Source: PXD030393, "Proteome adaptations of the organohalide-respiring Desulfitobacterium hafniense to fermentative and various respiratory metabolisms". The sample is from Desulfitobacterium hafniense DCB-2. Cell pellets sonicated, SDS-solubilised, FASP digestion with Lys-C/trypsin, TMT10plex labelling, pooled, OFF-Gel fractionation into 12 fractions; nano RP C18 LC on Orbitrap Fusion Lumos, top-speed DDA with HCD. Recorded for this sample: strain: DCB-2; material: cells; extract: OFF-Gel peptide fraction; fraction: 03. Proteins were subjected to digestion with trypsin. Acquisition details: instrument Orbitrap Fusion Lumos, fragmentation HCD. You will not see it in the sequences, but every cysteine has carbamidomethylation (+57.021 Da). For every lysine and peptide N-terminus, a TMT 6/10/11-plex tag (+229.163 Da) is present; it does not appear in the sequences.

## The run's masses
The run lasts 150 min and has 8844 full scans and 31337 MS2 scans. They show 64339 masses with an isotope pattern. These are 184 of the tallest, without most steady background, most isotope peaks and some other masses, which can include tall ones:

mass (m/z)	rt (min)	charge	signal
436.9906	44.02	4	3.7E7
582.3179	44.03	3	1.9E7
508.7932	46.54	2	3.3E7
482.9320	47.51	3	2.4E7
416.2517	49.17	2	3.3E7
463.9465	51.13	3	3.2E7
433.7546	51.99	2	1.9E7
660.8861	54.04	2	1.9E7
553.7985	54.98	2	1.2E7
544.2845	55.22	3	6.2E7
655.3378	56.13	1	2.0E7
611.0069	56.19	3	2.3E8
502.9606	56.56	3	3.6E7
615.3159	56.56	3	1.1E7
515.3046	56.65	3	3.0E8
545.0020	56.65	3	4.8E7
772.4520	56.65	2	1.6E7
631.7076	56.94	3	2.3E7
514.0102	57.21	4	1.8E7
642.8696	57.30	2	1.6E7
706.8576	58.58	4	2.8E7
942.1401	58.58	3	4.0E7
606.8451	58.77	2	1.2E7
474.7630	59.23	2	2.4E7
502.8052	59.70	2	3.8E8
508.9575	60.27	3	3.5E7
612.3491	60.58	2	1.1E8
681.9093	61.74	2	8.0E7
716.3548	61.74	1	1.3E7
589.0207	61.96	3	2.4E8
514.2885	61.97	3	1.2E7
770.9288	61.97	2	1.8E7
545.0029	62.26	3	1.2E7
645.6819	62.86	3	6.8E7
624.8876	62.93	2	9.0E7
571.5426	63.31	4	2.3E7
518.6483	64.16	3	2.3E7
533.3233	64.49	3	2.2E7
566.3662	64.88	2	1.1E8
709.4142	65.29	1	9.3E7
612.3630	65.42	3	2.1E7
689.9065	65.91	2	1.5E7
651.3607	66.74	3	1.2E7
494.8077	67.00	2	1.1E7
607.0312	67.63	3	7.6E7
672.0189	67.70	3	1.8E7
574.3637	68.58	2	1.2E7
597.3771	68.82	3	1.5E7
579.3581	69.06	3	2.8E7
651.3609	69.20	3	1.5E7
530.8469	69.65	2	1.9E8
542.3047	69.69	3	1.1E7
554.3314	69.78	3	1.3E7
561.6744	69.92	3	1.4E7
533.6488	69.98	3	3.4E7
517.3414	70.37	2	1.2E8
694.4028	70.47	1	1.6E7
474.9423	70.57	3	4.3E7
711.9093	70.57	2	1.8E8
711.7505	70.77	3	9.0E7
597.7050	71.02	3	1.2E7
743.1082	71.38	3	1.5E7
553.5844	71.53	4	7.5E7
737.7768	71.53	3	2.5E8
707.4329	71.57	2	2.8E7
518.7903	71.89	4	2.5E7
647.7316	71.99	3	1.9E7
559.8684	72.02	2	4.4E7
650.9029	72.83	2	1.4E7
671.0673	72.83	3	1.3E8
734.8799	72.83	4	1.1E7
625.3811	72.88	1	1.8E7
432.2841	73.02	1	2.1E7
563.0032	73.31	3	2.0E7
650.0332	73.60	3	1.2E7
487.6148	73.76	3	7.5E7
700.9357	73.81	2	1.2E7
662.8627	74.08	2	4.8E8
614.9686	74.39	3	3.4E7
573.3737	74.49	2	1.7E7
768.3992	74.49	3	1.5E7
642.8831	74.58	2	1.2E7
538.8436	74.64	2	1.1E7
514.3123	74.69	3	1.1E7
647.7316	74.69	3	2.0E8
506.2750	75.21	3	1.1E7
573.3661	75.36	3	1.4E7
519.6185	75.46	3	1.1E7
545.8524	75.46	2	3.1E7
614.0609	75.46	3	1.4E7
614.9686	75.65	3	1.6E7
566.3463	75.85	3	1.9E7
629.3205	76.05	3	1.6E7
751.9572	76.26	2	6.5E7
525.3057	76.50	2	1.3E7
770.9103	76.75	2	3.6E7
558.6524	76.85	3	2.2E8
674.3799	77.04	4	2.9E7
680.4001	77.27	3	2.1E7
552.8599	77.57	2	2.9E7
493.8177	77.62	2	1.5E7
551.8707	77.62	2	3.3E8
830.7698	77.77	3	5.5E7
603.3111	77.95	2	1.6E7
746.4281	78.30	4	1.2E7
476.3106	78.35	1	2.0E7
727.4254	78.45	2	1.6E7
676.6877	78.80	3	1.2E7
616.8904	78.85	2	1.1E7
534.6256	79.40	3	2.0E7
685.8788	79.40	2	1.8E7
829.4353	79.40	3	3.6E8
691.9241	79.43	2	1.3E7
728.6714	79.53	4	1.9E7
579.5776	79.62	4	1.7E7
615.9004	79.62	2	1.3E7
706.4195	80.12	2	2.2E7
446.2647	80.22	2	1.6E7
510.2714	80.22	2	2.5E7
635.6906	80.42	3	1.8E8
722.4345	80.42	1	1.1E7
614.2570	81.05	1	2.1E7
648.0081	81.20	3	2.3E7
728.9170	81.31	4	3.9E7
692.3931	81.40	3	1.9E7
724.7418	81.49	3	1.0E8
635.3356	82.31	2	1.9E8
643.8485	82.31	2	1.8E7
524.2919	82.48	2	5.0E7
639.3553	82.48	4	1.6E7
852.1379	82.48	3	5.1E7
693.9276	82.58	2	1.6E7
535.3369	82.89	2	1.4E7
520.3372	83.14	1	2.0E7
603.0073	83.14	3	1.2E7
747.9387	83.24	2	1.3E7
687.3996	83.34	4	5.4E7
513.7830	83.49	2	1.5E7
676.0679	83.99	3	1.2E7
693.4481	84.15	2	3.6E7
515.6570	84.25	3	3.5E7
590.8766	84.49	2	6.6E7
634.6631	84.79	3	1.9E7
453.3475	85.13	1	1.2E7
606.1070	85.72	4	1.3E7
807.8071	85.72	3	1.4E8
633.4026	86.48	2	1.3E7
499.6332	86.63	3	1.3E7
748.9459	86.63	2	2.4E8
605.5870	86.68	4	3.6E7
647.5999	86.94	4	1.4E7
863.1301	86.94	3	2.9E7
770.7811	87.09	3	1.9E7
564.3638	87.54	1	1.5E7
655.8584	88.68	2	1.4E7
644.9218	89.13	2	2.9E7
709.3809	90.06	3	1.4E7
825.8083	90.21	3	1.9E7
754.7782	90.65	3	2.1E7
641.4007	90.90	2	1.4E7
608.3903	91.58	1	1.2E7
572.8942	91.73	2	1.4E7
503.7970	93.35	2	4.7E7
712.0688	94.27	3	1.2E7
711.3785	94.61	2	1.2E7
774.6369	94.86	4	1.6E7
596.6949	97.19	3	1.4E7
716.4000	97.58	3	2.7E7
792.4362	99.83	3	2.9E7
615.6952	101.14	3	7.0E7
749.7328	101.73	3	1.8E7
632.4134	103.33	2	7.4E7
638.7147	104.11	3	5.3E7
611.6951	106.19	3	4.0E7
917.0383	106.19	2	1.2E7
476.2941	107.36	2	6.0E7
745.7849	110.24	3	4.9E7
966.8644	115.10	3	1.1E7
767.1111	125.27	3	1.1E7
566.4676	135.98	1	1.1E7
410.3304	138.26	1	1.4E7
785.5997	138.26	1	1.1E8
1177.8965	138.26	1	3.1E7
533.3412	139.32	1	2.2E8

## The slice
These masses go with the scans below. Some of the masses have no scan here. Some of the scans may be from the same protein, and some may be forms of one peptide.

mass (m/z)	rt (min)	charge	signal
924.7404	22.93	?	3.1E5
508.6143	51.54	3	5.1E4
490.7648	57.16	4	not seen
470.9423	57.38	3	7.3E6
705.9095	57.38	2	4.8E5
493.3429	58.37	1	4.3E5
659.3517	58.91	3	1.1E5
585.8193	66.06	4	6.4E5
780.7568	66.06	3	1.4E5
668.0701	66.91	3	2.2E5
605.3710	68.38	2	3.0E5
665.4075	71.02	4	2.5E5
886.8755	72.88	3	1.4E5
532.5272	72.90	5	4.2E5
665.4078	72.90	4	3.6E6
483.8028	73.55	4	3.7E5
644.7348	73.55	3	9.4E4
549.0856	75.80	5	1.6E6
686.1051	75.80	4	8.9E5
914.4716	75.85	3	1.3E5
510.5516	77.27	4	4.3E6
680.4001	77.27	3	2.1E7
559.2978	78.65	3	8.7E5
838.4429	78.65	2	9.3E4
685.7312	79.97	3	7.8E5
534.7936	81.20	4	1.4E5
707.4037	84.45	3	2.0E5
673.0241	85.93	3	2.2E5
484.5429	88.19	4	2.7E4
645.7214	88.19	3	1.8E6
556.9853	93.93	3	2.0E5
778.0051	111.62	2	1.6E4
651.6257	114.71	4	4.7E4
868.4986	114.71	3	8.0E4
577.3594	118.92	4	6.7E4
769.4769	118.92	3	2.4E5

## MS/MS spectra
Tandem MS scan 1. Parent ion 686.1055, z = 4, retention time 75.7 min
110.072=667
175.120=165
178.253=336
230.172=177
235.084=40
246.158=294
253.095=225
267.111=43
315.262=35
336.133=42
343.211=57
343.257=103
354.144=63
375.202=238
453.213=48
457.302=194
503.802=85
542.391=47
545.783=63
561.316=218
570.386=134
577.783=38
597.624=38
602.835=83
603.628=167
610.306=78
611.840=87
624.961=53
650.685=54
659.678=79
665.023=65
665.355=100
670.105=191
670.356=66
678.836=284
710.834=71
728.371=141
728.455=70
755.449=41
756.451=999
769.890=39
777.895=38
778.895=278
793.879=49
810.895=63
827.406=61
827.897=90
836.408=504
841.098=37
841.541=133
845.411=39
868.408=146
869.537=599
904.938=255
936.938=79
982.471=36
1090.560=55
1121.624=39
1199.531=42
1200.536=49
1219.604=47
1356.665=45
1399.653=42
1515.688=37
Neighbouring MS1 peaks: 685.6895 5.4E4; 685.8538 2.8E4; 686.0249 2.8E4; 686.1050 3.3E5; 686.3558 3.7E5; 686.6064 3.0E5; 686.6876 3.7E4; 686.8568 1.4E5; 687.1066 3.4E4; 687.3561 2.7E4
Hits:
  LNLDAIHDTVHEM(ox)CKDEAR - firm
Protein: Rubrerythrin (Dhaf_4567, B8FWS0)
Peaks accounted for: 110.072 Imm-H, 175.120 y1, 230.172 tag ion, 246.158 y2, 253.095 internal HD, 267.111 internal HE, 315.262 a1, 336.133 internal HDT-18, 343.257 b1, 354.144 internal HDT, 375.202 y3, 453.213 internal HDTV, 457.302 b2, 503.802 b7^2+, 542.391 a3, 545.783 y7-64^2+, 561.316 b8^2+, 570.386 b3, 577.783 y7^2+, 602.835 b9-18^2+, 611.840 b9^2+, 624.961 y13^3+, 670.105 p-64^4+, 670.356 p-64^4+ isotope, 678.836 y9-64^2+, 710.834 y9^2+, 728.455 a5, 756.451 b5, 778.895 y11-64^2+, 810.895 y11^2+, 836.408 y12-64^2+, 841.541 a6, 868.408 y12^2+, 869.537 b6, 904.938 y13-64^2+, 936.938 y13^2+, 1090.560 y7-64, 1121.624 b8, 1219.604 y8-64, 1356.665 y9-64

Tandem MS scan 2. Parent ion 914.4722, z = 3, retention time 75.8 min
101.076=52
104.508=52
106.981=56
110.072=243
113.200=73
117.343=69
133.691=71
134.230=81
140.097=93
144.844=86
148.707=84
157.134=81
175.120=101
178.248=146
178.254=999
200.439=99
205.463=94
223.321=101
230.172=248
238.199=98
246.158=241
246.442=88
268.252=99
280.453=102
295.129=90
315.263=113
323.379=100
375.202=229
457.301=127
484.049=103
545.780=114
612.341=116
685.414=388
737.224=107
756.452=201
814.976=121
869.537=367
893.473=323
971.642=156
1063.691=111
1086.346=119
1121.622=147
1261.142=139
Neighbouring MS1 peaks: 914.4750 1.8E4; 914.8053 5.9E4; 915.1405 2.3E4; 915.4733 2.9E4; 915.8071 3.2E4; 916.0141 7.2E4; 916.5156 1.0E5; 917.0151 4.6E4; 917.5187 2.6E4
Same neutral mass as scan 1, in a different charge state and at about the same time. Shared peaks include that scan's b2, b5, b6, b8, y1, y2 and y3.
Hits:
  LNLDAIHDTVHEM(ox)CKDEAR - good
Protein: Rubrerythrin (Dhaf_4567, B8FWS0)
Peaks accounted for: 110.072 Imm-H, 175.120 y1, 230.172 tag ion, 246.158 y2, 315.263 a1, 375.202 y3, 457.301 b2, 685.414 b4, 756.452 b5, 869.537 b6, 1121.622 b8

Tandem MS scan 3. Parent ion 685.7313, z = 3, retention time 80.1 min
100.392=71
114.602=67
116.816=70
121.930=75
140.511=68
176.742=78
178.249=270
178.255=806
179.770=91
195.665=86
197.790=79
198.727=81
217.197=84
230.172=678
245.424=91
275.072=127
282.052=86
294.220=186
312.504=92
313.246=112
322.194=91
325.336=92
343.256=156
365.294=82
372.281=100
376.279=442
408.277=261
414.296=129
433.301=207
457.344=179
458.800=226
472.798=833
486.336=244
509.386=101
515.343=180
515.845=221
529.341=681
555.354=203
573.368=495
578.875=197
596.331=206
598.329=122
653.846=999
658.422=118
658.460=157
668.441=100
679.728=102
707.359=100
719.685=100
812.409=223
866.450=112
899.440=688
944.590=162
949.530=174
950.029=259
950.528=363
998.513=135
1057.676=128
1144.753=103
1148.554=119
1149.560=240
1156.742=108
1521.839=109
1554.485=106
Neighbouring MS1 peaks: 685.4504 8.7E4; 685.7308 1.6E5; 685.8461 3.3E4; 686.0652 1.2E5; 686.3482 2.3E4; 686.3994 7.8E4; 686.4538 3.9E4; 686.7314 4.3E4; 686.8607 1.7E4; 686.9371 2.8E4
Hits:
  KVEELVSSEM(diox)GK - good
Protein: Nucleoid-associated protein Dhaf_0051 (Dhaf_0051, B8FY15)
Peaks accounted for: 230.172 tag ion, 294.220 b1^2+, 376.279 y1, 408.277 b3^2+, 433.301 y2, 472.798 b4^2+, 529.341 b5^2+, 578.875 b6^2+, 596.331 y3, 679.728 p-18^3+, 707.359 y4-18, 812.409 y5, 899.440 y6, 944.590 b4, 998.513 y7, 1057.676 b5, 1156.742 b6

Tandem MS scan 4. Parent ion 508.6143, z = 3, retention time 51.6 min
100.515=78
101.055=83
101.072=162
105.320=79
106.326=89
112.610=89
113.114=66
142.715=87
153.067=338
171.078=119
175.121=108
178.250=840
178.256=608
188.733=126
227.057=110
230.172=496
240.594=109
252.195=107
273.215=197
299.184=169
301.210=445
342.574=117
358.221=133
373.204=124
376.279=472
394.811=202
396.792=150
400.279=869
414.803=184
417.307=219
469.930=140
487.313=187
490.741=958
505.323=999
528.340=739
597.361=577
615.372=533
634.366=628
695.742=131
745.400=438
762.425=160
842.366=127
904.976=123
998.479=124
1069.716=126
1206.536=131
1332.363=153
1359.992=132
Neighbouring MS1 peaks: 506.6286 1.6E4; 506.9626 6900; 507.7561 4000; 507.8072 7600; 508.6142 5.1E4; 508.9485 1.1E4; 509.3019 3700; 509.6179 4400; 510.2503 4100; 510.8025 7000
Hits: unidentified

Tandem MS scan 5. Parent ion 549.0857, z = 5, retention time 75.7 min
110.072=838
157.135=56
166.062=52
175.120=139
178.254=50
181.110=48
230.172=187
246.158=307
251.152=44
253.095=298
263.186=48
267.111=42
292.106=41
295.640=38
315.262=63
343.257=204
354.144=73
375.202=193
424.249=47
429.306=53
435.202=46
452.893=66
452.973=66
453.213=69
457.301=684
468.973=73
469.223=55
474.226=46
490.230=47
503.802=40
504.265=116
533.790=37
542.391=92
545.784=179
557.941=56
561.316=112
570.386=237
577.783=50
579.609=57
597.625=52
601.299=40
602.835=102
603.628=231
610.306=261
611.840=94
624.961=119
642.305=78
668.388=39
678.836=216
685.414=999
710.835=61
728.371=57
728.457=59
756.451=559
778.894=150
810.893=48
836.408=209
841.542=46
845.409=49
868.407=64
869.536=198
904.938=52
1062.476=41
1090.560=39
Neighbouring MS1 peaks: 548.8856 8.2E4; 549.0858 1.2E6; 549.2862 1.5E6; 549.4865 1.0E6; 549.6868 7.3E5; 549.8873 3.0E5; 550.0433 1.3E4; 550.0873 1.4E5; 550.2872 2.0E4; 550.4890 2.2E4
Same neutral mass as scan 1, in a different charge state and at about the same time. Recurring here: scan 1's y1, y2, y3, y7^2+, y9^2+, y11^2+, y12^2+ and y13^3+.
Hits:
  LNLDAIHDTVHEM(ox)CKDEAR - firm
Protein: Rubrerythrin (Dhaf_4567, B8FWS0)
Peaks accounted for: 110.072 Imm-H, 175.120 y1, 230.172 tag ion, 246.158 y2, 251.152 internal IH, 253.095 internal HD, 267.111 internal HE, 315.262 a1, 343.257 b1, 354.144 internal HDT, 375.202 y3, 424.249 y5^2+, 429.306 a2, 453.213 internal HDTV, 457.301 b2, 474.226 y9^3+, 490.230 y4, 503.802 b7^2+, 504.265 y6^2+, 542.391 a3, 545.784 y7-64^2+, 561.316 b8^2+, 570.386 b3, 577.783 y7^2+, 602.835 b9-18^2+, 610.306 y8-64^2+, 611.840 b9^2+, 624.961 y13^3+, 642.305 y8^2+, 668.388 b4-17, 678.836 y9-64^2+, 685.414 b4, 710.835 y9^2+, 728.457 a5, 756.451 b5, 778.894 y11-64^2+, 810.893 y11^2+, 836.408 y12-64^2+, 841.542 a6, 868.407 y12^2+, 869.536 b6, 1090.560 y7-64

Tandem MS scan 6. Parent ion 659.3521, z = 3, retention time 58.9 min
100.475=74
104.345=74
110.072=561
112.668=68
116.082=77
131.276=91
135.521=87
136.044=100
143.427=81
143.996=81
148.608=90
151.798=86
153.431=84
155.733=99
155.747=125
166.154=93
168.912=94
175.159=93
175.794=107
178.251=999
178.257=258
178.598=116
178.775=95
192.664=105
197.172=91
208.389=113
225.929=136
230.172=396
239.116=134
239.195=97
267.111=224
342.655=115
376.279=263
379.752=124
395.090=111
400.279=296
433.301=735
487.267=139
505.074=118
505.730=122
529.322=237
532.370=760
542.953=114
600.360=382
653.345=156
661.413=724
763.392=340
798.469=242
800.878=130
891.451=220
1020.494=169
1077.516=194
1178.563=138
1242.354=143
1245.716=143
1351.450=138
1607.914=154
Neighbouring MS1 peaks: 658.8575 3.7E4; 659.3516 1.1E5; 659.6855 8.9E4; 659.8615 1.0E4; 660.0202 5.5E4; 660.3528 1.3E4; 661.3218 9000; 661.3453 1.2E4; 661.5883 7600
Hits:
  AVEAM(diox)QEGTHEVGK - good
Protein: Methyl-accepting chemotaxis sensory transducer with Cache sensor (Dhaf_0078, B8FY42)
Peaks accounted for: 110.072 Imm-H, 230.172 tag ion, 239.116 internal TH, 267.111 internal HE, 376.279 y1, 400.279 b2, 433.301 y2, 529.322 b3, 532.370 y3, 600.360 b4, 653.345 p-18^3+, 661.413 y4, 763.392 b5, 798.469 y5, 800.878 b13^2+, 891.451 b6, 1020.494 b7, 1077.516 b8, 1178.563 b9

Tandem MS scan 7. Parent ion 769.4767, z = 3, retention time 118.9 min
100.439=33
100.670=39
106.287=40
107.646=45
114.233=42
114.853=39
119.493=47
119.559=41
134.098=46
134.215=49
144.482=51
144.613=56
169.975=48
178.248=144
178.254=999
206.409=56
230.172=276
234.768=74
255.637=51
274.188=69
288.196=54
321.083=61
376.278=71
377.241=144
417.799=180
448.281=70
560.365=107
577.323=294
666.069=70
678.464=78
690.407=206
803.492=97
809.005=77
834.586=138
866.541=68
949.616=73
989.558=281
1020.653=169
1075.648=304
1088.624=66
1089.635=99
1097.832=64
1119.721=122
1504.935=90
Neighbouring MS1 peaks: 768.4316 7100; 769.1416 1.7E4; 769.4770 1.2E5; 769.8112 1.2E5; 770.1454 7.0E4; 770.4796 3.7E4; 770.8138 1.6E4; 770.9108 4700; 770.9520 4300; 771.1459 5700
Hits:
  FAELLGEVVVADTKK - firm
Protein: Rubrerythrin (Dhaf_4567, B8FWS0)
Peaks accounted for: 230.172 tag ion, 376.278 y1, 377.241 b1, 417.799 y3^2+, 448.281 b2, 560.365 y6^2+, 577.323 b3, 690.407 b4, 803.492 b5, 809.005 y11^2+, 834.586 y3, 949.616 y4, 989.558 b7, 1020.653 y5, 1088.624 b8, 1119.721 y6

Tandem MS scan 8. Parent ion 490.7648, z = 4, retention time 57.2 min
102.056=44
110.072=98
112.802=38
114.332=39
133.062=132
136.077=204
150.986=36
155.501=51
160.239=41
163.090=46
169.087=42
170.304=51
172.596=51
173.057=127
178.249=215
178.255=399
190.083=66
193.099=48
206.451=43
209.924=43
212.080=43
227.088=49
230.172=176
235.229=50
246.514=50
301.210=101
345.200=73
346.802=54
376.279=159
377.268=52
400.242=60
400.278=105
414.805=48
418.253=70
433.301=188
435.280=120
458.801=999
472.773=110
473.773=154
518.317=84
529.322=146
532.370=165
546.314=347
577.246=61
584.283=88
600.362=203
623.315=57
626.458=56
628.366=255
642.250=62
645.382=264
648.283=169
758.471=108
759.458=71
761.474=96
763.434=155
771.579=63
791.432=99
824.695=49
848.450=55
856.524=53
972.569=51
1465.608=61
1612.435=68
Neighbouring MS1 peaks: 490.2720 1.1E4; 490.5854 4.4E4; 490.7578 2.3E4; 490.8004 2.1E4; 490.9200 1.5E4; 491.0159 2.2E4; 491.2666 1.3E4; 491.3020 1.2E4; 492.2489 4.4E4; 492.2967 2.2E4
Against scan 6, the neutral mass is about 16.00 Da lighter. Shared peaks include scan 6's b2, b3, b4, y1, y2 and y3.
Hits:
  AVEAM(ox)QEGTHEVGK - firm
Protein: Methyl-accepting chemotaxis sensory transducer with Cache sensor (Dhaf_0078, B8FY42)
Peaks accounted for: 102.056 Imm-E, 110.072 Imm-H, 230.172 tag ion, 301.210 b1, 376.279 y1, 400.278 b2, 433.301 y2, 529.322 b3, 532.370 y3, 600.362 b4

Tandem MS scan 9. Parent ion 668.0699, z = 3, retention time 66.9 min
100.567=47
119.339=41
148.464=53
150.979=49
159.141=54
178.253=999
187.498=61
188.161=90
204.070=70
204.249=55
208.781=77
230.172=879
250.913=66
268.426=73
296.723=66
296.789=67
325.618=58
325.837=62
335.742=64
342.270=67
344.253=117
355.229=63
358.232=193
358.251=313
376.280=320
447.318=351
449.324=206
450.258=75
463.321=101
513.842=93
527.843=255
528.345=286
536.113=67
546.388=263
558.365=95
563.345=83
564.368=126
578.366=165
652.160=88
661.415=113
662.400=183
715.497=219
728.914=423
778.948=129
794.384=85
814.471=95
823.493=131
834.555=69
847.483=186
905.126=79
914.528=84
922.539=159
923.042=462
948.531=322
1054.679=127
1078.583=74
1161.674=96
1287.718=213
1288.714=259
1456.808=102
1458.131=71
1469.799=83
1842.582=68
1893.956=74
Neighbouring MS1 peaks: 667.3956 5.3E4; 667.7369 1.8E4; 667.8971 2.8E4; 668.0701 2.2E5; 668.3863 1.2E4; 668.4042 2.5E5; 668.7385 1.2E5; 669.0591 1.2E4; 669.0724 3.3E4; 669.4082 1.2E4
Hits:
  QKPIETGEDVAK - firm
Protein: Uncharacterized protein (Dhaf_1039, B8FZM5)
Peaks accounted for: 230.172 tag ion, 358.232 b1, 358.251 b2^2+, 376.280 y1, 447.318 y2, 463.321 b4^2+, 527.843 b5^2+, 528.345 b5^2+ isotope, 546.388 y3, 578.366 b6^2+, 661.415 y4, 662.400 p-17^3+, 715.497 b2, 728.914 b9^2+, 814.471 y11-17^2+, 847.483 y6, 948.531 y7, 1054.679 b5, 1287.718 y10, 1288.714 y10 isotope

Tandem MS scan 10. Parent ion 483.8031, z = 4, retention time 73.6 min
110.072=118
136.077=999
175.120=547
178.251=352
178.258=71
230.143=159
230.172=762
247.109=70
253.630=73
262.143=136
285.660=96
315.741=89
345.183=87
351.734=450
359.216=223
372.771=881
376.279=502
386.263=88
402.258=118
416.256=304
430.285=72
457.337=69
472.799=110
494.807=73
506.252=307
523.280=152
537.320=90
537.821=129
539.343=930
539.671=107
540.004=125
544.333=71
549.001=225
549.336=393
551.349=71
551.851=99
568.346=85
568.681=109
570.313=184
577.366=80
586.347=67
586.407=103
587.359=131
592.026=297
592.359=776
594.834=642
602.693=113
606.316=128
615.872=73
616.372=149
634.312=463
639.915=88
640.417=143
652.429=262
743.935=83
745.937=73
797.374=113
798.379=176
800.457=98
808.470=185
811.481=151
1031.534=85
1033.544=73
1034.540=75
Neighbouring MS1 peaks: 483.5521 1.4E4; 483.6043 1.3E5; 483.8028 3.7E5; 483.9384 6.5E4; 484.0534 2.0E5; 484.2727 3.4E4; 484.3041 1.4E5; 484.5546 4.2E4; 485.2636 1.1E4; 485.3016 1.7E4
Hits:
  KDELEDVKIR - firm
Protein: Probable butyrate:acetyl-CoA coenzyme A-transferase (Dhaf_2858, B8FXG2)
Peaks accounted for: 175.120 y1, 230.172 tag ion, 351.734 b2^2+, 372.771 y4^2+, 416.256 b3^2+, 430.285 y5^2+, 472.799 b4^2+, 494.807 y6^2+, 537.320 b5^2+, 549.001 b8^3+, 549.336 b8^3+ isotope, 551.349 y7^2+, 594.834 b6^2+, 615.872 y8^2+

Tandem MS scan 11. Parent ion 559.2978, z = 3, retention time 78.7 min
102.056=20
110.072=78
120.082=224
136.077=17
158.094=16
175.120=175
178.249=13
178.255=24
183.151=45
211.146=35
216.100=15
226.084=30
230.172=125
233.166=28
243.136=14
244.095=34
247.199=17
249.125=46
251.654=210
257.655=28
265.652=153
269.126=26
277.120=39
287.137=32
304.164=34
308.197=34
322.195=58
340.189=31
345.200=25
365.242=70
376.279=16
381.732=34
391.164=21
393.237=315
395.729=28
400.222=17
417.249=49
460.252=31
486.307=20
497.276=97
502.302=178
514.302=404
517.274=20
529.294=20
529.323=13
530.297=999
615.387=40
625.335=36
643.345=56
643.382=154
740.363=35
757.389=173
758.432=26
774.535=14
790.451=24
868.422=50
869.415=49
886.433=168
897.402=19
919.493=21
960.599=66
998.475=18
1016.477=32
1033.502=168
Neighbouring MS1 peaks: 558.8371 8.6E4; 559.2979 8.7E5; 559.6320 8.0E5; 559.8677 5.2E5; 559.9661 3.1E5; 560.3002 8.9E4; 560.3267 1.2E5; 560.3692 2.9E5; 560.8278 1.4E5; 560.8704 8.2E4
Hits:
  YHIFENEPLER - firm
Protein: Uncharacterized protein (Dhaf_0277, B8G0S6)
Peaks accounted for: 102.056 Imm-E, 110.072 Imm-H, 120.082 Imm-F, 136.077 Imm-Y, 158.094 y1-17, 175.120 y1, 183.151 internal PL-28, 211.146 internal PL, 216.100 internal EN-28, 226.084 internal EN-18, 230.172 tag ion, 243.136 internal LE, 244.095 internal EN, 249.125 internal FE-28, 257.655 y4^2+, 265.652 b2^2+, 277.120 internal FE, 287.137 y2-17, 304.164 y2, 322.195 b3^2+, 340.189 internal EPL, 365.242 a1, 391.164 internal FEN, 393.237 b1, 395.729 b4^2+, 400.222 y3-17, 417.249 y3, 460.252 b5^2+, 497.276 y4-17, 502.302 a2, 514.302 y4, 517.274 b6^2+, 530.297 b2, 615.387 a3, 625.335 y5-18, 643.345 y5, 643.382 b3, 740.363 y6-17, 757.389 y6, 790.451 b4, 868.422 y7-18, 869.415 y7-17, 886.433 y7, 919.493 b5, 1016.477 y8-17, 1033.502 y8

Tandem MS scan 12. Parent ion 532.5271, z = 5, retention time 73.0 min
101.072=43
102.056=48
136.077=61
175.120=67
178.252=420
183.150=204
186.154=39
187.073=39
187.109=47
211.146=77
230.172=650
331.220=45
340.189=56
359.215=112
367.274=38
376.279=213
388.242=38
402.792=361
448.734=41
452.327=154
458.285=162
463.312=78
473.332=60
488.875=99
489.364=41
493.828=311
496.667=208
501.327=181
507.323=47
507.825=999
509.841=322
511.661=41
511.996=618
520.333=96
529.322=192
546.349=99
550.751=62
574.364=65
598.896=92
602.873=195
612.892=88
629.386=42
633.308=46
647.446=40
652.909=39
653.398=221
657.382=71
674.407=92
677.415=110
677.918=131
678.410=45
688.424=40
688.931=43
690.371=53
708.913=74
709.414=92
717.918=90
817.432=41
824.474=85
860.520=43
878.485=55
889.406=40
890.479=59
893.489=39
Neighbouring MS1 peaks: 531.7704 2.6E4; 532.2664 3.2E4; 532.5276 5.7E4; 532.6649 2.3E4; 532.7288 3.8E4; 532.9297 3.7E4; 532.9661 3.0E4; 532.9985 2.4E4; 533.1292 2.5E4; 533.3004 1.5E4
Hits:
  EVAQKPIETGEDVAKK - firm
Protein: Uncharacterized protein (Dhaf_1039, B8FZM5)
Peaks accounted for: 101.072 Imm-Q, 102.056 Imm-E, 183.150 internal PI-28, 187.073 internal GE, 211.146 internal PI, 230.172 tag ion, 331.220 a1, 340.189 internal PIE, 359.215 b1, 367.274 y2^2+, 376.279 y1, 402.792 y3^2+, 452.327 y4^2+, 458.285 b2, 501.327 a3, 507.825 b5^2+, 509.841 y5^2+, 529.322 b3, 574.364 y6^2+, 602.873 y7^2+, 612.892 b7^2+, 629.386 a4, 653.398 y8^2+, 657.382 b4, 677.415 b8^2+, 677.918 b8^2+ isotope, 708.913 y9-18^2+, 709.414 y9-18^2+ isotope, 717.918 y9^2+, 878.485 b12^2+

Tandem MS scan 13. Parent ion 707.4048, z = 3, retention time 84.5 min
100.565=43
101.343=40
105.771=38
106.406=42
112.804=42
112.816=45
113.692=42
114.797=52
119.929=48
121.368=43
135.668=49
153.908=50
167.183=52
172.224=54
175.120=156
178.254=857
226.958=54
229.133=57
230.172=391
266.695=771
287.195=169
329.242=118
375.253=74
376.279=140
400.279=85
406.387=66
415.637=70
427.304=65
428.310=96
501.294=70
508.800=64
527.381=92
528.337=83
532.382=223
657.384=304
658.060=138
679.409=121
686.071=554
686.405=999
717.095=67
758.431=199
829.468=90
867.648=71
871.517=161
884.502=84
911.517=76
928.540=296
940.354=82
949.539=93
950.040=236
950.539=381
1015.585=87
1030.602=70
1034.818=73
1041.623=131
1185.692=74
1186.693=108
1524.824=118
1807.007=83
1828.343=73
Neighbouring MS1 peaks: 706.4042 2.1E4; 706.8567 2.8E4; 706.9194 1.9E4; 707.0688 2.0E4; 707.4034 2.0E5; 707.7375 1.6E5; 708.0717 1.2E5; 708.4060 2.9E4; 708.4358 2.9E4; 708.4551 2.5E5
Hits:
  GLQETLGIGM(ox)EVDKR - firm
Protein: Nitrite and sulphite reductase 4Fe-4S region (Dhaf_3024, B8FZY6)
Peaks accounted for: 175.120 y1, 230.172 tag ion, 266.695 y2^2+, 287.195 b1, 400.279 b2, 528.337 b3, 532.382 y2, 657.384 b4, 686.071 p-64^3+, 686.405 p-64^3+ isotope, 758.431 b5, 871.517 b6, 911.517 b7-17, 928.540 b7, 1015.585 y7-64, 1041.623 b8, 1185.692 y9-64, 1186.693 y9-64 isotope, 1524.824 b13-64

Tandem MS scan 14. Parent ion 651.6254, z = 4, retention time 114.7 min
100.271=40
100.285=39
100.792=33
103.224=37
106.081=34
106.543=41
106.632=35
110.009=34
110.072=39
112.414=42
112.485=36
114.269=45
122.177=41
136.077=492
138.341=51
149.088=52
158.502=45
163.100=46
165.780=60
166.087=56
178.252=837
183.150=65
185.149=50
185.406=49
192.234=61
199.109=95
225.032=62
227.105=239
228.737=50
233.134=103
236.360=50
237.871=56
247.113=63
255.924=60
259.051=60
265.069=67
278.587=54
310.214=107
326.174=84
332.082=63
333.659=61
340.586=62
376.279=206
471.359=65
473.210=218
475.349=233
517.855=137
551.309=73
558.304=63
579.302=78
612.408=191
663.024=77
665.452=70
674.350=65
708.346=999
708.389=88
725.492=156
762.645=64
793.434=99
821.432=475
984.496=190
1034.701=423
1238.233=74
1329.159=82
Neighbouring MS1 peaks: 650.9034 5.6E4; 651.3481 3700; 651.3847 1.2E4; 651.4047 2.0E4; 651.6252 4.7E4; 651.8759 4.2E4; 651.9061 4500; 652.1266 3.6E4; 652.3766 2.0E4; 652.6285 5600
Hits:
  EGYEIYPEVM(ox)IPLVIHVK - firm
Protein: Pyruvate, phosphate dikinase (Dhaf_4251, B8FUI7)
Peaks accounted for: 110.072 Imm-H, 136.077 Imm-Y, 199.109 internal PE-28, 227.105 internal PE, 247.113 internal VM(ox), 310.214 internal PLV, 326.174 internal PEV, 376.279 y1, 473.210 internal PEVM(ox), 475.349 y2, 517.855 y7^2+, 551.309 a3, 579.302 b3, 612.408 y3, 708.346 b4, 725.492 y4, 793.434 a5, 821.432 b5, 984.496 b6, 1034.701 y7

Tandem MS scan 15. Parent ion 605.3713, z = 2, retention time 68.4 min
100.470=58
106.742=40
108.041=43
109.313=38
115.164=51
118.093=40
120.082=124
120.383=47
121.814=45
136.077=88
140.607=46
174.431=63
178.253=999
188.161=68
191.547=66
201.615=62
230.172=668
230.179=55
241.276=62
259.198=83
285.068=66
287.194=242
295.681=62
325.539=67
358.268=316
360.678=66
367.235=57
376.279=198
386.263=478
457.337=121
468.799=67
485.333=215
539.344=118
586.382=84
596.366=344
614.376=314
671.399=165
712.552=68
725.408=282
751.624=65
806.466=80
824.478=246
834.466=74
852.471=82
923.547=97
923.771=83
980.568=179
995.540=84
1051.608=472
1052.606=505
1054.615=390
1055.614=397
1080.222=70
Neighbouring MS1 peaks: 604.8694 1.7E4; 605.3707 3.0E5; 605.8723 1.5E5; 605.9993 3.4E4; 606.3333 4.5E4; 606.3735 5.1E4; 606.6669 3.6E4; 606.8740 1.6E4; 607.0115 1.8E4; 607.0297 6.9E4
Hits:
  GVVEGYK - firm
Protein: Pyruvate, phosphate dikinase (Dhaf_4251, B8FUI7)
Peaks accounted for: 136.077 Imm-Y, 230.172 tag ion, 259.198 a1, 287.194 b1, 358.268 a2, 376.279 y1, 386.263 b2, 457.337 a3, 485.333 b3, 539.344 y2, 586.382 a4, 596.366 y3, 614.376 b4, 671.399 b5, 725.408 y4, 806.466 y5-18, 824.478 y5, 834.466 b6, 923.547 y6

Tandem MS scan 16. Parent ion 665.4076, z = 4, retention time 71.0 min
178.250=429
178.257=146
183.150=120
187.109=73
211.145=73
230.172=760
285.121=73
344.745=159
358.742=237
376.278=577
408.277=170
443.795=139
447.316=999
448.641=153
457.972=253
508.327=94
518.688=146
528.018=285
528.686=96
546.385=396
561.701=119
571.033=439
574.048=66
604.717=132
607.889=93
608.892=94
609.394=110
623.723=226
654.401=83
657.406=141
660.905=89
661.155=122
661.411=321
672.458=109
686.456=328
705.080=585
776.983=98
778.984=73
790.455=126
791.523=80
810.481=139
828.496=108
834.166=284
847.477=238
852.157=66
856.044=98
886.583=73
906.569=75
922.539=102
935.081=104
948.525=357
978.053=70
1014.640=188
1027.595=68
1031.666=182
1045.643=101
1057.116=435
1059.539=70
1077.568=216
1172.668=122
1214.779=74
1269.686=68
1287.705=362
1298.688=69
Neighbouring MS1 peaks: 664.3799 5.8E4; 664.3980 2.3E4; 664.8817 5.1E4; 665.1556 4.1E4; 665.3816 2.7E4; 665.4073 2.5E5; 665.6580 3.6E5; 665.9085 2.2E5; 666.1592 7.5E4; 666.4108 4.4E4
Relative to scan 9, this peptide measures about 656.41 Da heavier. Shared peaks include that scan's y1, y2, y3, y4, y6, y7 and y10. Shifted by that mass, divided by the ion's charge: that scan's b1 to 1014.640 (b5 here), b2^2+ to 686.456 (b6^2+ here), b4^2+ to 791.523 (b8^2+ here), b5^2+ to 856.044 (b9^2+ here), b6^2+ to 906.569 (b10^2+ here).
Hits:
  KEVAQKPIETGEDVAK - firm
Protein: Uncharacterized protein (Dhaf_1039, B8FZM5)
Peaks accounted for: 183.150 internal PI-28, 211.145 internal PI, 230.172 tag ion, 358.742 b2^2+, 376.278 y1, 408.277 b3^2+, 443.795 b4^2+, 447.316 y2, 457.972 b6^3+, 528.018 b8^3+, 546.385 y3, 571.033 b9^3+, 604.717 b10^3+, 623.723 b11^3+, 660.905 p-18^4+, 661.155 p-17^4+, 661.411 y4, 686.456 b6^2+, 705.080 b13^3+, 790.455 y5, 791.523 b8^2+, 847.477 y6, 856.044 b9^2+, 886.583 b4, 906.569 b10^2+, 922.539 y13^2+, 935.081 b11^2+, 948.525 y7, 1014.640 b5, 1027.595 y15-18^2+, 1057.116 b13^2+, 1077.568 y8, 1269.686 y10-18, 1287.705 y10

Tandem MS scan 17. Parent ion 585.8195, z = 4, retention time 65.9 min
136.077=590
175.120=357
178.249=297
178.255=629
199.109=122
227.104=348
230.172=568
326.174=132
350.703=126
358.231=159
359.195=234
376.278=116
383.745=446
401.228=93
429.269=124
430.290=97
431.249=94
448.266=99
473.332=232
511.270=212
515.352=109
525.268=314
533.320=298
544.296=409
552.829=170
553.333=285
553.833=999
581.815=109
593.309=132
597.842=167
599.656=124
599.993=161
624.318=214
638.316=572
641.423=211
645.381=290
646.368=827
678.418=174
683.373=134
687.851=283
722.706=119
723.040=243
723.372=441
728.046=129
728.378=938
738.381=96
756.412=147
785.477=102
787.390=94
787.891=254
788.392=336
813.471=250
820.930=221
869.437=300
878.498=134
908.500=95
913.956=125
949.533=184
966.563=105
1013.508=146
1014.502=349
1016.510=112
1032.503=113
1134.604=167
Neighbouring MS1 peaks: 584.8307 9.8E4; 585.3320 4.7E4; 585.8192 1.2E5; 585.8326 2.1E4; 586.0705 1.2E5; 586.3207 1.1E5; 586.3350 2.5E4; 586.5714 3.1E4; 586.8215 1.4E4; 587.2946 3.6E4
Hits:
  QADREGYPEVAEAYKR - firm
Protein: Rubrerythrin (Dhaf_4567, B8FWS0)
Peaks accounted for: 136.077 Imm-Y, 175.120 y1, 199.109 internal PE-28, 227.104 internal PE, 230.172 tag ion, 326.174 internal PEV, 350.703 b4^2+, 358.231 b1, 383.745 y4^2+, 429.269 b2, 431.249 y9^3+, 448.266 y5^2+, 515.352 y2-17, 525.268 b7^2+, 533.320 y7^2+, 544.296 b3, 597.842 y8^2+, 599.656 y13^3+, 599.993 y13^3+ isotope, 638.316 b9^2+, 646.368 y9^2+, 678.418 y3-17, 683.373 b4-17, 687.851 b10^2+, 723.372 b11^2+, 756.412 y11^2+, 787.891 b12^2+, 788.392 b12^2+ isotope, 820.930 y12^2+, 869.437 b6-17, 878.498 y5-17, 949.533 y6-17, 966.563 y6, 1032.503 b7-17

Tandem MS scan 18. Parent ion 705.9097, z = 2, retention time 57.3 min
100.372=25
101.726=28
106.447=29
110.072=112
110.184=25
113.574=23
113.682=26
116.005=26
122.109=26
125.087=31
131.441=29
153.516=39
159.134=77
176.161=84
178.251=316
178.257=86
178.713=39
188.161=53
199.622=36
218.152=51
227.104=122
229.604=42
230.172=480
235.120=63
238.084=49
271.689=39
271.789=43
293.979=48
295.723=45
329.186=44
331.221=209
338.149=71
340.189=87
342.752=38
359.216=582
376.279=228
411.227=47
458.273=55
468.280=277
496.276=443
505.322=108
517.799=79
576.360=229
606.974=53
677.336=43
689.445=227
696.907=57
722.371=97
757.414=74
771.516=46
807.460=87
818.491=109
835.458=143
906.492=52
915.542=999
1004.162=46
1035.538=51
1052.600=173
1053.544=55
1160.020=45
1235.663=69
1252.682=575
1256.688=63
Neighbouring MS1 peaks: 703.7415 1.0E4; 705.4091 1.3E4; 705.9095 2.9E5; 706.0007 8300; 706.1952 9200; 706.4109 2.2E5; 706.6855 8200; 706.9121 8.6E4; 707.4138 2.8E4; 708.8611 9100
Hits:
  EHPELAEK - firm
Protein: Uncharacterized protein (Dhaf_0723, B8FW01)
Peaks accounted for: 110.072 Imm-H, 227.104 internal PE, 230.172 tag ion, 235.120 internal HP, 331.221 a1, 340.189 internal PEL, 359.216 b1, 376.279 y1, 411.227 internal PELA, 458.273 y6^2+, 468.280 a2, 496.276 b2, 505.322 y2, 517.799 y7-18^2+, 576.360 y3, 689.445 y4, 696.907 p-18^2+, 722.371 b4, 807.460 a5, 818.491 y5, 835.458 b5, 906.492 b6, 915.542 y6, 1035.538 b7, 1052.600 y7

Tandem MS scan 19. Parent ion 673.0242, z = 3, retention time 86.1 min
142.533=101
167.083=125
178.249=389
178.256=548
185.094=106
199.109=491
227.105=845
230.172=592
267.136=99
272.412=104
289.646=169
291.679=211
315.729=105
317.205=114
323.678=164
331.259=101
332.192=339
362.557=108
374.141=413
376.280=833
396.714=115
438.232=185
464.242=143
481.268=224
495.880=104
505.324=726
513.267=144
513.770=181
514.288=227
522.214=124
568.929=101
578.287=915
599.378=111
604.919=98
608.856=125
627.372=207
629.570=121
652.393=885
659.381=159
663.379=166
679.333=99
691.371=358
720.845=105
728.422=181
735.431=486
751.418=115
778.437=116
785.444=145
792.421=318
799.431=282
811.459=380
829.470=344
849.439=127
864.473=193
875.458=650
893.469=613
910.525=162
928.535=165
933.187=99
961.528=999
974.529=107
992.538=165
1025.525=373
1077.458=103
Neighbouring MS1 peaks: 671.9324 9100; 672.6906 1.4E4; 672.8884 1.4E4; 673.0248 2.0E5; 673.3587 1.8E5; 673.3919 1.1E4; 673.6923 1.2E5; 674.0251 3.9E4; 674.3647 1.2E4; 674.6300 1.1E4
Hits:
  SM(ox)NITTVPEM(ox)FEK - firm
Protein: Na+/solute symporter (Dhaf_1525, B8FP52)
Peaks accounted for: 230.172 tag ion, 317.205 b1, 374.141 internal PEM(ox), 376.280 y1, 464.242 b2, 481.268 y6-64^2+, 505.324 y2, 513.267 y6^2+, 513.770 y6^2+ isotope, 514.288 b3-64, 578.287 b3, 627.372 b4-64, 652.393 y3, 663.379 a4, 691.371 b4, 728.422 b5-64, 735.431 y4-64, 792.421 b5, 799.431 y4, 829.470 b6-64, 864.473 y5-64, 875.458 b6-18, 893.469 b6, 928.535 b7-64, 961.528 y6-64, 974.529 b7-18, 992.538 b7, 1025.525 y6

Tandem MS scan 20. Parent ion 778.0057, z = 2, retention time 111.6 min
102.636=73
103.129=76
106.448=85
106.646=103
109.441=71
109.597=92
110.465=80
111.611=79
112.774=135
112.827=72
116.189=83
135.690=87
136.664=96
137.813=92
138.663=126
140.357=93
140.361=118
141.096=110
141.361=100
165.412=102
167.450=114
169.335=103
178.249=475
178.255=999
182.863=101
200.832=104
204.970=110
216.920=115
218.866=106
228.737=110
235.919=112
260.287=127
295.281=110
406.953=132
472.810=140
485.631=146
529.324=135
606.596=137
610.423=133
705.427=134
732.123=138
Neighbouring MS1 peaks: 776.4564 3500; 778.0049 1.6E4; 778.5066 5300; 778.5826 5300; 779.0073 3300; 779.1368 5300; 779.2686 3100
Hits: no confident match

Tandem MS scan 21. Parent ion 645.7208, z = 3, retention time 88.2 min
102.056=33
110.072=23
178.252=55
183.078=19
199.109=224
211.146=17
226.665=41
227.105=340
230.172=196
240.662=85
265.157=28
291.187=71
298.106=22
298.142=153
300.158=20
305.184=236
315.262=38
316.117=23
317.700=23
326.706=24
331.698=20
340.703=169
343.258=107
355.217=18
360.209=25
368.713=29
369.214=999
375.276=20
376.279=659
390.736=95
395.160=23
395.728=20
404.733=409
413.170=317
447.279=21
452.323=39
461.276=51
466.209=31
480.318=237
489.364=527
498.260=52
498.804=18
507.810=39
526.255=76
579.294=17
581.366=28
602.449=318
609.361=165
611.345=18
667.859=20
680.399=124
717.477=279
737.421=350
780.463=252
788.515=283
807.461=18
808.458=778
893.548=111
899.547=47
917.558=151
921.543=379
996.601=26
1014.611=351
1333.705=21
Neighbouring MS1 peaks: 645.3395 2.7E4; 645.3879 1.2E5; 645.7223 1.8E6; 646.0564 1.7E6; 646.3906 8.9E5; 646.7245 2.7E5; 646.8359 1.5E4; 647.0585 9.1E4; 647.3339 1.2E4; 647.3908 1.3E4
Hits:
  LHEAGALPEADLIK - firm
Protein: Efflux transporter, RND family, MFP subunit (Dhaf_3233, B8G1J9)
Peaks accounted for: 102.056 Imm-E, 110.072 Imm-H, 199.109 internal PE-28, 211.146 internal LP, 227.105 internal PE, 230.172 tag ion, 240.662 b2^2+, 298.106 internal EAD-18, 298.142 internal PEA, 300.158 internal ADL, 305.184 b3^2+, 315.262 a1, 316.117 internal EAD, 331.698 b4-18^2+, 340.703 b4^2+, 343.258 b1, 360.209 b5-18^2+, 369.214 b5^2+, 376.279 y1, 395.728 b6-18^2+, 404.733 b6^2+, 413.170 internal PEAD, 452.323 a2, 461.276 b7^2+, 480.318 b2, 489.364 y2, 498.804 y7-18^2+, 507.810 y7^2+, 526.255 internal PEADL, 581.366 a3, 602.449 y3, 609.361 b3, 680.399 b4, 717.477 y4, 737.421 b5, 780.463 a6, 788.515 y5, 808.458 b6, 893.548 a7, 899.547 y6-18, 917.558 y6, 921.543 b7, 996.601 y7-18, 1014.611 y7, 1333.705 b11

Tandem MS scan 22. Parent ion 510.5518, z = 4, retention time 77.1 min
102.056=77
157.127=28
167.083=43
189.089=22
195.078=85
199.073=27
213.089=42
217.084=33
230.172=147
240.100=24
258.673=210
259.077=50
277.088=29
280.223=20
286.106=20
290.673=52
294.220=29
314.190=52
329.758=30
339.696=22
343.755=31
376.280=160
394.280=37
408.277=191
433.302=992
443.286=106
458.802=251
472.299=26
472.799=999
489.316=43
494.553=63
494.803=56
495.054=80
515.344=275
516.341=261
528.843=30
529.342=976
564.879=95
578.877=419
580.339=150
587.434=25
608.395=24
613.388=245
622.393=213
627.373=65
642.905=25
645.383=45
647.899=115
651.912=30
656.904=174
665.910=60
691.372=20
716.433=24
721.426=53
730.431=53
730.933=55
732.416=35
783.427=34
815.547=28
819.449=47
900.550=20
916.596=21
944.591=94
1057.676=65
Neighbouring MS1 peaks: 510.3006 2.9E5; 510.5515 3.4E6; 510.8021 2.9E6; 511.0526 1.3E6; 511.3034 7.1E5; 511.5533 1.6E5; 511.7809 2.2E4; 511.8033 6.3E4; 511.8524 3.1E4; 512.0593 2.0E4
Against scan 3, this peptide measures about 15.99 Da lighter. Recurring here: that scan's b3^2+, b4, b4^2+, b5, b5^2+, b6^2+, y1 and y2. Shifted by that mass: that scan's y3 to 580.339.
Hits:
  KVEELVSSEM(ox)GK - firm
Protein: Nucleoid-associated protein Dhaf_0051 (Dhaf_0051, B8FY15)
Peaks accounted for: 102.056 Imm-E, 189.089 internal SE-28, 199.073 internal SE-18, 217.084 internal SE, 230.172 tag ion, 258.673 y3-64^2+, 259.077 internal EM(ox)-18, 277.088 internal EM(ox), 290.673 y3^2+, 294.220 b1^2+, 343.755 b2^2+, 376.280 y1, 408.277 b3^2+, 433.302 y2, 472.799 b4^2+, 494.553 p-64^4+, 494.803 p-64^4+ isotope, 495.054 p-64^4+ 2nd isotope, 516.341 y3-64, 529.342 b5^2+, 578.877 b6^2+, 580.339 y3, 587.434 b1, 613.388 b7-18^2+, 622.393 b7^2+, 645.383 y4-64, 656.904 b8-18^2+, 665.910 b8^2+, 691.372 y4-18, 721.426 b9-18^2+, 730.431 b9^2+, 730.933 b9^2+ isotope, 732.416 y5-64, 815.547 b3, 819.449 y6-64, 916.596 a4, 944.591 b4, 1057.676 b5

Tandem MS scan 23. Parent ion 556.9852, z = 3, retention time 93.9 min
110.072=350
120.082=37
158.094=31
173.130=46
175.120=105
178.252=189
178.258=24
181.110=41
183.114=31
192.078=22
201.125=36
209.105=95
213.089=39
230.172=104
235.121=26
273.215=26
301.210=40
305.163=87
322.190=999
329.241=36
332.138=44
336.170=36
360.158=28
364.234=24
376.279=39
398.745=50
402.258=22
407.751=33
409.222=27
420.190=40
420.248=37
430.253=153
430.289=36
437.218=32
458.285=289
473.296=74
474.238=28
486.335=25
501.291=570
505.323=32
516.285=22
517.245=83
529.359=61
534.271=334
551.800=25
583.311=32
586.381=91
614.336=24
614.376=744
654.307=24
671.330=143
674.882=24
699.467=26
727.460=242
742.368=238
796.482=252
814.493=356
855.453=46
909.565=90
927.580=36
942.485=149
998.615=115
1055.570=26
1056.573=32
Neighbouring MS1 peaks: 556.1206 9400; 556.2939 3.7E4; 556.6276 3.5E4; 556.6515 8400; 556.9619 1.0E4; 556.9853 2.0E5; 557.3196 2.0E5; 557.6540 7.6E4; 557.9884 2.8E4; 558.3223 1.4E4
Hits:
  AEALISIAHPDFR - firm
Protein: Probable butyrate:acetyl-CoA coenzyme A-transferase (Dhaf_2858, B8FXG2)
Peaks accounted for: 110.072 Imm-H, 120.082 Imm-F, 158.094 y1-17, 173.130 internal IS-28, 175.120 y1, 181.110 internal AH-28, 183.114 internal IS-18, 201.125 internal IS, 209.105 internal AH, 213.089 internal PD, 230.172 tag ion, 235.121 internal HP, 273.215 a1, 301.210 b1, 305.163 y2-17, 322.190 y2, 336.170 y5^2+, 360.158 internal PDF, 402.258 a2, 409.222 internal SIAH, 420.190 y3-17, 430.253 b2, 437.218 y3, 473.296 a3, 501.291 b3, 517.245 y4-17, 534.271 y4, 586.381 a4, 614.376 b4, 654.307 y5-17, 671.330 y5, 699.467 a5, 727.460 b5, 742.368 y6, 796.482 b6-18, 814.493 b6, 855.453 y7, 909.565 b7-18, 927.580 b7, 942.485 y8, 998.615 b8, 1055.570 y9, 1056.573 y9 isotope

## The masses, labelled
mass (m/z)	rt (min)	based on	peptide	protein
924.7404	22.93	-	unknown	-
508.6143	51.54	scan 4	unknown	-
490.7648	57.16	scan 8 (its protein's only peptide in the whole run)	AVEAM(ox)QEGTHEVGK	Methyl-accepting chemotaxis sensory transducer with Cache sensor (B8FY42) (rests on one peptide)
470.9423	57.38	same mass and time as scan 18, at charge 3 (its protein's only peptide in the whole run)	EHPELAEK	Uncharacterized protein (B8FW01) (rests on one peptide)
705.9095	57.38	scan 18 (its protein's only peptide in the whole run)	EHPELAEK	Uncharacterized protein (B8FW01) (rests on one peptide)
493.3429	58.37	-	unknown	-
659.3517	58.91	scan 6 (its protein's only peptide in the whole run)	AVEAM(diox)QEGTHEVGK	Methyl-accepting chemotaxis sensory transducer with Cache sensor (B8FY42) (rests on one peptide)
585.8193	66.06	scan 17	QADREGYPEVAEAYKR	Rubrerythrin (B8FWS0)
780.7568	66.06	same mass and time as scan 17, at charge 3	QADREGYPEVAEAYKR	Rubrerythrin (B8FWS0)
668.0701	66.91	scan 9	QKPIETGEDVAK	Uncharacterized protein (B8FZM5)
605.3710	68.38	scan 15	GVVEGYK	Pyruvate, phosphate dikinase (B8FUI7)
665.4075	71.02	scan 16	KEVAQKPIETGEDVAK	Uncharacterized protein (B8FZM5)
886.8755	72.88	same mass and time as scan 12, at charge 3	EVAQKPIETGEDVAKK	Uncharacterized protein (B8FZM5)
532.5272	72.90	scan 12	EVAQKPIETGEDVAKK	Uncharacterized protein (B8FZM5)
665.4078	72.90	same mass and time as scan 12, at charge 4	EVAQKPIETGEDVAKK	Uncharacterized protein (B8FZM5)
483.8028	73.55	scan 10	KDELEDVKIR	Probable butyrate:acetyl-CoA coenzyme A-transferase (B8FXG2)
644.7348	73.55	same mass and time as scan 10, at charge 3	KDELEDVKIR	Probable butyrate:acetyl-CoA coenzyme A-transferase (B8FXG2)
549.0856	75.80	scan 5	LNLDAIHDTVHEM(ox)CKDEAR	Rubrerythrin (B8FWS0)
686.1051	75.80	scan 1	LNLDAIHDTVHEM(ox)CKDEAR	Rubrerythrin (B8FWS0)
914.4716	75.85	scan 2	LNLDAIHDTVHEM(ox)CKDEAR	Rubrerythrin (B8FWS0)
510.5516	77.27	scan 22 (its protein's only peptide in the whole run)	KVEELVSSEM(ox)GK	Nucleoid-associated protein Dhaf_0051 (B8FY15) (rests on one peptide)
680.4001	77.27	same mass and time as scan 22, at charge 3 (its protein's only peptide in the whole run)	KVEELVSSEM(ox)GK	Nucleoid-associated protein Dhaf_0051 (B8FY15) (rests on one peptide)
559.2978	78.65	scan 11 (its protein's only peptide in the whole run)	YHIFENEPLER	Uncharacterized protein (B8G0S6) (rests on one peptide)
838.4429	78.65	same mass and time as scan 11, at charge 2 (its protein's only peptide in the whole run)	YHIFENEPLER	Uncharacterized protein (B8G0S6) (rests on one peptide)
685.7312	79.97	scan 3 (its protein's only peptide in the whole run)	KVEELVSSEM(diox)GK	Nucleoid-associated protein Dhaf_0051 (B8FY15) (rests on one peptide)
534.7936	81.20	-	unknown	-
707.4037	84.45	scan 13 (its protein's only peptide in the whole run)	GLQETLGIGM(ox)EVDKR	Nitrite and sulphite reductase 4Fe-4S region (B8FZY6) (rests on one peptide)
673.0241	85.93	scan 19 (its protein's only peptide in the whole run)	SM(ox)NITTVPEM(ox)FEK	Na+/solute symporter (B8FP52) (rests on one peptide)
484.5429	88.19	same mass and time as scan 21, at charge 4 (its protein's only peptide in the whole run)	LHEAGALPEADLIK	Efflux transporter, RND family, MFP subunit (B8G1J9) (rests on one peptide)
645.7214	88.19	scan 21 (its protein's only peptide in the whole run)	LHEAGALPEADLIK	Efflux transporter, RND family, MFP subunit (B8G1J9) (rests on one peptide)
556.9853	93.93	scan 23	AEALISIAHPDFR	Probable butyrate:acetyl-CoA coenzyme A-transferase (B8FXG2)
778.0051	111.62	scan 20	unknown	-
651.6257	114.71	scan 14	EGYEIYPEVM(ox)IPLVIHVK	Pyruvate, phosphate dikinase (B8FUI7)
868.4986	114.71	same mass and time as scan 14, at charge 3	EGYEIYPEVM(ox)IPLVIHVK	Pyruvate, phosphate dikinase (B8FUI7)
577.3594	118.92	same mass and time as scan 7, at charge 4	FAELLGEVVVADTKK	Rubrerythrin (B8FWS0)
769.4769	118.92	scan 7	FAELLGEVVVADTKK	Rubrerythrin (B8FWS0)

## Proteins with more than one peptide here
- Scans 1, 2, 5, 7 and 17: 3 peptides of Rubrerythrin (Dhaf_4567, B8FWS0). These scans cover residues 82-97, 109-123 and 149-167 of its 181 residues.
- Scans 9, 12 and 16: 3 peptides of Uncharacterized protein (Dhaf_1039, B8FZM5). These scans cover residues 35-51 of its 92 residues.
- Scans 10 and 23: 2 peptides of Probable butyrate:acetyl-CoA coenzyme A-transferase (Dhaf_2858, B8FXG2). These scans cover residues 48-57 and 414-426 of its 446 residues.
- Scans 14 and 15: 2 peptides of Pyruvate, phosphate dikinase (Dhaf_4251, B8FUI7). These scans cover residues 179-185 and 700-717 of its 882 residues.